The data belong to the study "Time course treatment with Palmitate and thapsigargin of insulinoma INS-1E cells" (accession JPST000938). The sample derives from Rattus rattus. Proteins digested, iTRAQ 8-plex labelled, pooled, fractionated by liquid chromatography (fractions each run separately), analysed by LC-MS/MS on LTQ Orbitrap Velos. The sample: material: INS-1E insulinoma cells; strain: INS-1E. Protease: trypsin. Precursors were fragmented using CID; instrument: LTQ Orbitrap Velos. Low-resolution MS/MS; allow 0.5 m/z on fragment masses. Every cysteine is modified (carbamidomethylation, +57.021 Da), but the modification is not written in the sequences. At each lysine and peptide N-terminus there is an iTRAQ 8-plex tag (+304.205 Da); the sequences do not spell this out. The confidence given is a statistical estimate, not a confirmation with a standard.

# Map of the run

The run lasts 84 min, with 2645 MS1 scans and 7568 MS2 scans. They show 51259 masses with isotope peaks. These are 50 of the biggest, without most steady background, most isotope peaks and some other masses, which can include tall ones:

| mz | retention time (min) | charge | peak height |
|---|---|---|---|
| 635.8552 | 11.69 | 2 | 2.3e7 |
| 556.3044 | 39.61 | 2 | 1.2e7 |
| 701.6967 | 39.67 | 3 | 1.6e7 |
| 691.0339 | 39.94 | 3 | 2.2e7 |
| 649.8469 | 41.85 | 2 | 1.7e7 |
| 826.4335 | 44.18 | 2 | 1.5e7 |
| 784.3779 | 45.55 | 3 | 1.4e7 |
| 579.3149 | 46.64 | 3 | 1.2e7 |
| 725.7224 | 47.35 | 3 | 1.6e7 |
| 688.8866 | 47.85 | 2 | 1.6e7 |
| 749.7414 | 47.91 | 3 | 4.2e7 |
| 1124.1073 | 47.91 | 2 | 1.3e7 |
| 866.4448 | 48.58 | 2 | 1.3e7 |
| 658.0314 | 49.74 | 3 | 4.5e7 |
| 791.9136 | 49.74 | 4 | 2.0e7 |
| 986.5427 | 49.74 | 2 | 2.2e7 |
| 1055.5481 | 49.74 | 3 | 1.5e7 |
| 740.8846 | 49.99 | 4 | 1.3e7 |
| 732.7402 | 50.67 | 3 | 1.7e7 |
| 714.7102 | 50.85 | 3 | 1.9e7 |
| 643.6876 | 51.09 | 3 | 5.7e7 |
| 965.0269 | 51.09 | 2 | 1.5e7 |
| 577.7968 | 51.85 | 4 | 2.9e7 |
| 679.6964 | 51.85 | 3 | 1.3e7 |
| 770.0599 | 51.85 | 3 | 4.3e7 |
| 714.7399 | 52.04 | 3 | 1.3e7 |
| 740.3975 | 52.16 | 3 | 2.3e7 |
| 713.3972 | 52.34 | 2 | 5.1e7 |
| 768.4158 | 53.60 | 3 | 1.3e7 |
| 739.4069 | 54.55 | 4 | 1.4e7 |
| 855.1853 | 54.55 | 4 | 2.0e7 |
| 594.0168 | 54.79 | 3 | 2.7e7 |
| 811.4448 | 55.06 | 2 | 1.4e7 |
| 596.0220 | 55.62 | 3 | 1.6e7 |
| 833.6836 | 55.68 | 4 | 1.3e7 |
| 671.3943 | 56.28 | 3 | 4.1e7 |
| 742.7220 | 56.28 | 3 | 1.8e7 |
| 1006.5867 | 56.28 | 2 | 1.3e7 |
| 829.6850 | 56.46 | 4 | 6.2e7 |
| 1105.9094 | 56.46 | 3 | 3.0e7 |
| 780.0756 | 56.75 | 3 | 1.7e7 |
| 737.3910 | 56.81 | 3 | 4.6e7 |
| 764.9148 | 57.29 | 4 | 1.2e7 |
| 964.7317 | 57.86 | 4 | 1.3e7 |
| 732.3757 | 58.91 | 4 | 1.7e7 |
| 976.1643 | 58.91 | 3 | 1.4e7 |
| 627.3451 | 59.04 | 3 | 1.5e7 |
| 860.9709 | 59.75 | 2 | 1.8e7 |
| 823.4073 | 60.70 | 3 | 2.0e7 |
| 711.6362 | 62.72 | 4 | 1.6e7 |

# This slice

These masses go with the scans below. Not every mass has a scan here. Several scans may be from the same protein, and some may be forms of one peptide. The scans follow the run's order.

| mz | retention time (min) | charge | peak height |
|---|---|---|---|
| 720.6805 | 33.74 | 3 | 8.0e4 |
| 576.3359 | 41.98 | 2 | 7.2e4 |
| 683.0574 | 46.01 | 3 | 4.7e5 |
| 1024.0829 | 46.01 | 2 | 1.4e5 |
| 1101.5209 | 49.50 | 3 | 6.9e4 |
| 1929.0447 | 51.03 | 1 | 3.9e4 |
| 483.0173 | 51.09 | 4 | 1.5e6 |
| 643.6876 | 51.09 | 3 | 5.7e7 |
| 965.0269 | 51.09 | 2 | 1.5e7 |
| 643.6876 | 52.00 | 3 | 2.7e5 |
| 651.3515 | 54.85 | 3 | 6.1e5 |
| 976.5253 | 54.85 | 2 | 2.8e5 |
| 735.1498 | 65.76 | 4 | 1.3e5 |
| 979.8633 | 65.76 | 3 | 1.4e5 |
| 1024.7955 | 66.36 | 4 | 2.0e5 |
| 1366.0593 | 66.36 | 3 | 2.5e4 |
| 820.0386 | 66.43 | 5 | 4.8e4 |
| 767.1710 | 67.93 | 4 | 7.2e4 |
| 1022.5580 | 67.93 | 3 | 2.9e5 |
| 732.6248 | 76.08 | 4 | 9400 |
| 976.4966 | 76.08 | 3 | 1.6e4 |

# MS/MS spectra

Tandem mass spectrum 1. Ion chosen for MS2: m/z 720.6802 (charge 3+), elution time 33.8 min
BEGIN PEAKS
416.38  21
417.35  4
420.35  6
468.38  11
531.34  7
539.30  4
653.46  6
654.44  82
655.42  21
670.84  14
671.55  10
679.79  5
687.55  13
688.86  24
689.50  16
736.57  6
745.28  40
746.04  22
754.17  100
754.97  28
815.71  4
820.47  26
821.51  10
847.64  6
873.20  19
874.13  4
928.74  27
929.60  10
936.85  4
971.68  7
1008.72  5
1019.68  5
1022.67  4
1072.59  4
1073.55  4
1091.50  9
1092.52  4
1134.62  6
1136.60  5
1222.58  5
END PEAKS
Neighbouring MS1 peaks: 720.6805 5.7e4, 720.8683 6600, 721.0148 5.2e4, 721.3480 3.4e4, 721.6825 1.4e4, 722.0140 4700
Best hit: YADQRLSSDCEDQIR
Estimated confidence: 99%
Source protein: Golgi apparatus protein 1 (Glg1, Q62638, Rattus norvegicus)
Marked peaks: 754.17 = y12 2+, 654.44 = b3, 745.28 = y12-H2O 2+ or y12-NH3 2+, 820.47 = y6, 416.38 = y3, 655.42 = b3 isotope, 873.20 = b12 2+, 670.84 = b9 2+, 468.38 = b1, 821.51 = y6 isotope, 1091.50 = y9-H2O, 531.34 = y4, 1222.58 = y10, 539.30 = b2, 815.71 = b11 2+, 417.35 = y3 isotope

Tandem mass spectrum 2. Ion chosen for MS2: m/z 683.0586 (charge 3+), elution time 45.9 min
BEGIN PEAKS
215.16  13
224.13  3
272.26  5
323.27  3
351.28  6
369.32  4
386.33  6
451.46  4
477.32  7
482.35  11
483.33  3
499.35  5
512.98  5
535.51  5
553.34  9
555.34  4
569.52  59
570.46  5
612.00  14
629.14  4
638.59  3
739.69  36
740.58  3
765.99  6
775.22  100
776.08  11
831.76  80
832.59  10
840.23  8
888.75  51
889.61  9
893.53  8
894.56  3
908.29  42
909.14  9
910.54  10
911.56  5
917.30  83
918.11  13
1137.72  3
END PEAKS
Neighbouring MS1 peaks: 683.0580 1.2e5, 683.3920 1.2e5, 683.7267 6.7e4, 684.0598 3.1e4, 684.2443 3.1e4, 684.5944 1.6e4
Best hit: KTDALPDGAALNGPV
Estimated confidence: 99%
Source protein: Protein phosphatase 6, regulatory subunit 2 (Ppp6r2, A0A0G2JV49, Rattus norvegicus)
Marked peaks: 775.22 = b10 2+, 917.30 = b13 2+, 831.76 = b11 2+, 569.52 = b5 2+, 888.75 = b12 2+, 908.29 = b13-H2O 2+, 739.69 = b9 2+, 215.16 = y2, 482.35 = y5-NH3, 910.54 = y10, 553.34 = y6-NH3, 893.53 = y10-NH3, 477.32 = b3 2+, 386.33 = y4, 765.99 = b10-H2O 2+, 512.98 = b4 2+, 911.56 = y10 isotope, 499.35 = y5, 272.26 = y3, 483.33 = y5-NH3 isotope, 1137.72 = b5, 894.56 = y10-NH3 isotope

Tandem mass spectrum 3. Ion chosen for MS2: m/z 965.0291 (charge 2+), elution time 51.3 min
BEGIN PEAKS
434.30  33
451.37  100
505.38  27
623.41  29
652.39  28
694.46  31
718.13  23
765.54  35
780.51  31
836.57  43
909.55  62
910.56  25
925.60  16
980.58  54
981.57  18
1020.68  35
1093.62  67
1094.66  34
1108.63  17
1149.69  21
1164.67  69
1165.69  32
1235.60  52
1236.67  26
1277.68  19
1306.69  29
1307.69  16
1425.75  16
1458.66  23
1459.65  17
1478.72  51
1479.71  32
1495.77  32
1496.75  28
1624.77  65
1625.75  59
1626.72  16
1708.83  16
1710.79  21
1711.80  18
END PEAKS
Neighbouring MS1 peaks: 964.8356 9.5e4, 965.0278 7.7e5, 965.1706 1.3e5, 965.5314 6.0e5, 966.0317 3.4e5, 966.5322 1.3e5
Best hit: EAFQEALAAAGDK
Estimated confidence: 99%
Source protein: Thioredoxin (Txn, P11232, Rattus norvegicus)
Marked peaks: 451.37 = y1, 1164.67 = b8, 1093.62 = b7, 909.55 = b5, 980.58 = b6, 1235.60 = b9, 1478.72 = b12, 836.57 = y6, 765.54 = y5, 1020.68 = y8, 1094.66 = b7 isotope, 434.30 = b1, 1479.71 = b12 isotope, 1495.77 = y12, 1165.69 = b8 isotope, 780.51 = b4, 694.46 = y4, 1306.69 = b10, 623.41 = y3, 1496.75 = y12 isotope, 652.39 = b3, 505.38 = b2, 1236.67 = b9 isotope, 910.56 = b5 isotope, 1149.69 = y9, 1277.68 = y10, 981.57 = b6 isotope, 1307.69 = b10 isotope

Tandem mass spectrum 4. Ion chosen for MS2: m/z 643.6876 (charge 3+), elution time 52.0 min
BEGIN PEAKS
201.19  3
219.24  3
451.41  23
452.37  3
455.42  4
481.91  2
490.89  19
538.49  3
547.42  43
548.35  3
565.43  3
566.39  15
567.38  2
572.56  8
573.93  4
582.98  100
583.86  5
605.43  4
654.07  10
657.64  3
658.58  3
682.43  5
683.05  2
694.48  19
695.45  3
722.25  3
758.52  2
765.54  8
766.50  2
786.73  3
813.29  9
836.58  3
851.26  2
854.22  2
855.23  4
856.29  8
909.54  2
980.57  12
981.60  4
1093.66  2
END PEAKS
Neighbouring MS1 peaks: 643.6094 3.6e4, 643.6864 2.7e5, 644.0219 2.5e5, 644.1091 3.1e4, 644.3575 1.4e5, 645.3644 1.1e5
Same neutral mass as scan 3, at another charge. The peaks in common include scan 3's b5, b6, b7, y1, y4, y5 and y6.
Best hit: EAFQEALAAAGDK
Estimated confidence: 99%
Source protein: Thioredoxin (Txn, P11232, Rattus norvegicus)
Marked peaks: 582.98 = b8 2+, 547.42 = b7 2+, 451.41 = y1, 490.89 = b6 2+, 694.48 = y4, 566.39 = y2, 980.57 = b6, 654.07 = b10 2+, 765.54 = y5, 682.43 = b11 2+, 573.93 = b8-H2O 2+, 981.60 = b6 isotope, 605.43 = y3-H2O, 836.58 = y6, 695.45 = y4 isotope, 452.37 = y1 isotope, 538.49 = b7-H2O 2+, 1093.66 = b7, 766.50 = y5 isotope, 567.38 = y2 isotope, 481.91 = b6-H2O 2+, 909.54 = b5

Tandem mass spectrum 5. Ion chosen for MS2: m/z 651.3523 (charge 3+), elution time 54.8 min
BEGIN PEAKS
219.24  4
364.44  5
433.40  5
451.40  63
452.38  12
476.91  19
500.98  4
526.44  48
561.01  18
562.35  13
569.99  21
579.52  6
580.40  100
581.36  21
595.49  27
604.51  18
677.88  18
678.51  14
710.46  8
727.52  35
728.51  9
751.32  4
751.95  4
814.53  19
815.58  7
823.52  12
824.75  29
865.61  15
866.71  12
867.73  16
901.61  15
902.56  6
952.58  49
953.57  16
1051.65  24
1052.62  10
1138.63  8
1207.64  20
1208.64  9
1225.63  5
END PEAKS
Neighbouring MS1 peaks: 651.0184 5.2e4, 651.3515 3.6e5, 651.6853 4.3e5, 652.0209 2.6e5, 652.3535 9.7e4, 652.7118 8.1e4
Best hit: FEELEVSSFEK
Estimated confidence: 99%
Source protein: 3-dehydrosphinganine reductase (Kdsr, A0A8I6AMK1, Rattus norvegicus)
Marked peaks: 580.40 = y2, 451.40 = y1, 952.58 = b5, 526.44 = b6 2+, 727.52 = y3, 1051.65 = b6, 569.99 = b7 2+, 1207.64 = b8-H2O, 814.53 = y4, 476.91 = b5 2+, 604.51 = b8-H2O 2+, 561.01 = b7-H2O 2+, 953.57 = b5 isotope, 901.61 = y5, 562.35 = y2-H2O, 823.52 = b4, 1052.62 = b6 isotope, 728.51 = y3 isotope, 1208.64 = b8-H2O isotope, 710.46 = b3, 1138.63 = b7, 815.58 = y4 isotope, 902.56 = y5 isotope, 1225.63 = b8, 364.44 = y3 2+, 433.40 = y1-H2O, 500.98 = y6 2+

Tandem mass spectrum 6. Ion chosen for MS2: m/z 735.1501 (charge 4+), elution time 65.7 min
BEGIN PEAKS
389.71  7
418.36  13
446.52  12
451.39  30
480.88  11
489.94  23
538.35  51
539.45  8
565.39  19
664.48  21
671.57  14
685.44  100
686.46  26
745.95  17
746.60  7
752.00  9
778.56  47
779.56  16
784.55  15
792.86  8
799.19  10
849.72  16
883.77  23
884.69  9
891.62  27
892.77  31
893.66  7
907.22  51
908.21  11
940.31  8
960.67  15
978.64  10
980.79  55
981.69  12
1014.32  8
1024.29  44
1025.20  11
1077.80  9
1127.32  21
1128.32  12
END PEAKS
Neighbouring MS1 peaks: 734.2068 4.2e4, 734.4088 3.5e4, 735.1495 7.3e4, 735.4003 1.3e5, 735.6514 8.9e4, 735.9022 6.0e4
Best hit: LFVGGLSFDTNEQALEQVFSK
Estimated confidence: 99%
Source protein: Cold-inducible RNA-binding protein (Cirbp, P60825, Rattus norvegicus)
Marked peaks: 685.44 = y3, 980.79 = y14 2+, 907.22 = y13 2+, 538.35 = y2, 778.56 = b5, 1024.29 = y15 2+, 892.77 = b14 2+, 451.39 = y1, 891.62 = b6, 686.46 = y3 isotope, 664.48 = b3, 1127.32 = b18 2+, 565.39 = b2, 779.56 = b5 isotope, 849.72 = y12 2+, 784.55 = y4, 960.67 = b7-H2O, 671.57 = b10 2+, 418.36 = b1, 799.19 = y11 2+, 978.64 = b7, 1077.80 = b17 2+, 539.45 = y2 isotope, 792.86 = b12 2+, 389.71 = b5 2+

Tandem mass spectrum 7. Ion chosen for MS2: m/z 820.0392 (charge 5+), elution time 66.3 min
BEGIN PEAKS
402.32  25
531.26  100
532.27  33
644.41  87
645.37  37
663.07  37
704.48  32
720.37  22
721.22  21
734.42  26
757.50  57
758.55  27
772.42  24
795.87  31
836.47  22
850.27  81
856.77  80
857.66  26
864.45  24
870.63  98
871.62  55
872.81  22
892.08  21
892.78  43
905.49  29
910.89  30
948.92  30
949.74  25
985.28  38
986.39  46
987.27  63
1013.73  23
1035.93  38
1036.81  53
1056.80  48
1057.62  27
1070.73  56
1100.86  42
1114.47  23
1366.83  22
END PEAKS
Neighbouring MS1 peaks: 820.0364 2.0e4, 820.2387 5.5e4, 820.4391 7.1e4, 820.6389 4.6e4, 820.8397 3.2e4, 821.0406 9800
Best hit: DVLFLKDCVGSEVENACANPAAGTVILLENLR
Estimated confidence: 99%
Source protein: Phosphoglycerate kinase 1 (Pgk1, P16617, Rattus norvegicus)
Marked peaks: 531.26 = y4, 870.63 = y7, 644.41 = y5, 850.27 = b9 2+, 856.77 = y16 2+, 757.50 = y6, 1070.73 = y9, 871.62 = y7 isotope, 1100.86 = b14 2+, 663.07 = b6 2+, 645.37 = y5 isotope, 532.27 = y4 isotope, 948.92 = y18 2+, 758.55 = y6 isotope, 402.32 = y3, 1013.73 = y19 2+, 1366.83 = y13, 720.37 = b7 2+, 892.08 = y17 2+

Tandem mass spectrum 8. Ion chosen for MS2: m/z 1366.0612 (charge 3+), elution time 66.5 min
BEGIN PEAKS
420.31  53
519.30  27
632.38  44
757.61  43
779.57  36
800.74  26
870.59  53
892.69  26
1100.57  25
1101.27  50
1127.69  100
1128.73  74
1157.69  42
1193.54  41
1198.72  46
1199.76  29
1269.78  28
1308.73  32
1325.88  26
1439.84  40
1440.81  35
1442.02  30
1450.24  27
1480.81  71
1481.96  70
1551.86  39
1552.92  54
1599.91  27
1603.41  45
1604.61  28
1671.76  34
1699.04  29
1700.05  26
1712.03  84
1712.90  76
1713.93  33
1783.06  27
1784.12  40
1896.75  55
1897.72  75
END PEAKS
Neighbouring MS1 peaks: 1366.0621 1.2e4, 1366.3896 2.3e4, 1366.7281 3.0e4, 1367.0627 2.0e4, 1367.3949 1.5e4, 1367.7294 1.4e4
Same neutral mass as scan 7, at another charge and at about the same time. Recurring here: that scan's b14 2+, y6 and y7.
Best hit: DVLFLKDCVGSEVENACANPAAGTVILLENLR
Estimated confidence: 99%
Source protein: Phosphoglycerate kinase 1 (Pgk1, P16617, Rattus norvegicus)
Marked peaks: 1127.69 = y10, 1712.03 = y16, 1712.90 = y16 isotope, 1128.73 = y10 isotope, 1480.81 = y14, 1481.96 = y14 isotope, 420.31 = b1, 870.59 = y7, 1198.72 = y11, 632.38 = b3, 757.61 = y6, 1157.69 = b15 2+, 1193.54 = y30 3+ or b16 2+, 1439.84 = b7, 1551.86 = y15, 779.57 = b4, 1440.81 = b7 isotope, 1308.73 = b18 2+, 1699.04 = b9, 1269.78 = y12, 1599.91 = b8, 519.30 = b2, 1783.06 = y17, 800.74 = b8 2+, 892.69 = b5, 1700.05 = b9 isotope, 1100.57 = b14 2+

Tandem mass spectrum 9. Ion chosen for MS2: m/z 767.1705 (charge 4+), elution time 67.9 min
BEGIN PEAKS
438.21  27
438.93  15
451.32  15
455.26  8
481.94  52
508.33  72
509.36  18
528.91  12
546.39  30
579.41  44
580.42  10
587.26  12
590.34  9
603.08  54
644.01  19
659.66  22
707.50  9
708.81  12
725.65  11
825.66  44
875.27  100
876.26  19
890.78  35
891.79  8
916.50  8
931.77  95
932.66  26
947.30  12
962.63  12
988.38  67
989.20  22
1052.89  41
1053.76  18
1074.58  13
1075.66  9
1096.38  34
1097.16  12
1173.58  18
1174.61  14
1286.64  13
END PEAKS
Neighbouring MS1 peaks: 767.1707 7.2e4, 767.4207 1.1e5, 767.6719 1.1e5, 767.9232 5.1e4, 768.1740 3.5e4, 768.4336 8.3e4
Best hit: GLDYYTGVIYEAVLLESPAQAGK
Estimated confidence: 99%
Source protein: a variant or close relative of Histidine--tRNA ligase, cytoplasmic (Hars1, Q4QQV4, Rattus norvegicus)
Marked peaks: 875.27 = b13 2+, 931.77 = b14 2+, 508.33 = y2, 988.38 = b15 2+, 603.08 = y9 2+, 481.94 = y7 2+, 825.66 = b12 2+, 579.41 = y3, 1052.89 = b16 2+, 890.78 = y14 2+, 1096.38 = b17 2+, 546.39 = y8 2+, 438.21 = y6 2+, 659.66 = y10 2+, 644.01 = b9 2+, 509.36 = y2 isotope, 1173.58 = b8, 451.32 = y1, 1174.61 = b8 isotope, 1074.58 = b7, 1286.64 = b9, 587.26 = b8 2+, 947.30 = y15 2+, 708.81 = y11 2+, 962.63 = y7, 580.42 = y3 isotope, 590.34 = b3, 707.50 = y4, 916.50 = b5

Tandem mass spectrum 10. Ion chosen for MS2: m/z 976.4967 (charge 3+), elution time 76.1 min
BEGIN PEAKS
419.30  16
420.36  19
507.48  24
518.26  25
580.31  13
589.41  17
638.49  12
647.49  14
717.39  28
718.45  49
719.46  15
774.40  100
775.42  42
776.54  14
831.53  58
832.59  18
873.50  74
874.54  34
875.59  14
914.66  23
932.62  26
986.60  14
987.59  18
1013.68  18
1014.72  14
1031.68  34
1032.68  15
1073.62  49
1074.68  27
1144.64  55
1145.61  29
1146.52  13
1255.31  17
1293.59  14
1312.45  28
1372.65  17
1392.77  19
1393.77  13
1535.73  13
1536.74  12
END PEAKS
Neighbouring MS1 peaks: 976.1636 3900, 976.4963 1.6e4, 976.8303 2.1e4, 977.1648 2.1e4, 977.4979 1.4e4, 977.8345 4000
Best hit: NVAELTVM(+15.99)DVYDIASLVGHEFER
Estimated confidence: 99%
Source protein: RILP-like protein 1 (Rilpl1, D3ZUQ0, Rattus norvegicus)
Marked peaks: 774.40 = y6, 873.50 = y7, 831.53 = b5, 1144.64 = y10, 1073.62 = y9, 718.45 = b4, 775.42 = y6 isotope, 1031.68 = b7, 874.54 = y7 isotope, 1145.61 = y10 isotope, 717.39 = y5, 1074.68 = y9 isotope, 932.62 = b6, 518.26 = b2, 914.66 = b6-H2O, 1392.77 = b10, 1013.68 = b7-H2O, 832.59 = b5 isotope, 589.41 = b3, 1372.65 = y12, 1255.31 = y22 2+, 419.30 = b1, 719.46 = b4 isotope, 1032.68 = b7 isotope, 647.49 = b9 2+, 1293.59 = b9, 986.60 = y8, 1014.72 = b7-H2O isotope, 1393.77 = b10 isotope, 580.31 = y4, 1535.73 = y13, 1536.74 = y13 isotope

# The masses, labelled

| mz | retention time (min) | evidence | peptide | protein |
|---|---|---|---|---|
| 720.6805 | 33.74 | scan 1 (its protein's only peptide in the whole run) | YADQRLSSDCEDQIR | Glg1 (rests on one peptide) |
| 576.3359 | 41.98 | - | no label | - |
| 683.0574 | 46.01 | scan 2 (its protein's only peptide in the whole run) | KTDALPDGAALNGPV | Ppp6r2 (rests on one peptide) |
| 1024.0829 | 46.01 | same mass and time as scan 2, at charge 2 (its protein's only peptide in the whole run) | KTDALPDGAALNGPV | Ppp6r2 (rests on one peptide) |
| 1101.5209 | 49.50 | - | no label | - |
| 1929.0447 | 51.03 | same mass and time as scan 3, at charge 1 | EAFQEALAAAGDK | Txn |
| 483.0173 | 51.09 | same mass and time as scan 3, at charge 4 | EAFQEALAAAGDK | Txn |
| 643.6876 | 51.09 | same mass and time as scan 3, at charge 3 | EAFQEALAAAGDK | Txn |
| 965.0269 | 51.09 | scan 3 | EAFQEALAAAGDK | Txn |
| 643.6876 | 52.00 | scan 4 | EAFQEALAAAGDK | Txn |
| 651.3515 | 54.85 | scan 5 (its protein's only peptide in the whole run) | FEELEVSSFEK | Kdsr (rests on one peptide) |
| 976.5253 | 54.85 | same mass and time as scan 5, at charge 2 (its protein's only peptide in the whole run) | FEELEVSSFEK | Kdsr (rests on one peptide) |
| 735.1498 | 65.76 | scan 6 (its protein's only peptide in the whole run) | LFVGGLSFDTNEQALEQVFSK | Cirbp (rests on one peptide) |
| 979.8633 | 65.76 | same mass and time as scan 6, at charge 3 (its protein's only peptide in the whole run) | LFVGGLSFDTNEQALEQVFSK | Cirbp (rests on one peptide) |
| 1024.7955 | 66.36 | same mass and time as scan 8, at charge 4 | DVLFLKDCVGSEVENACANPAAGTVILLENLR | Pgk1 |
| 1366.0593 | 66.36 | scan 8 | DVLFLKDCVGSEVENACANPAAGTVILLENLR | Pgk1 |
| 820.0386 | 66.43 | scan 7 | DVLFLKDCVGSEVENACANPAAGTVILLENLR | Pgk1 |
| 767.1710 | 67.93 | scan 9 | GLDYYTGVIYEAVLLESPAQAGK | a variant or close relative of Hars1 |
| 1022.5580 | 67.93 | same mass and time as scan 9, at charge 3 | GLDYYTGVIYEAVLLESPAQAGK | a variant or close relative of Hars1 |
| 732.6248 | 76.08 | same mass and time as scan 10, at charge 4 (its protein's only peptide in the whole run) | NVAELTVM(+15.99)DVYDIASLVGHEFER | Rilpl1 (rests on one peptide) |
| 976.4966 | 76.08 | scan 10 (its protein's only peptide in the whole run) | NVAELTVM(+15.99)DVYDIASLVGHEFER | Rilpl1 (rests on one peptide) |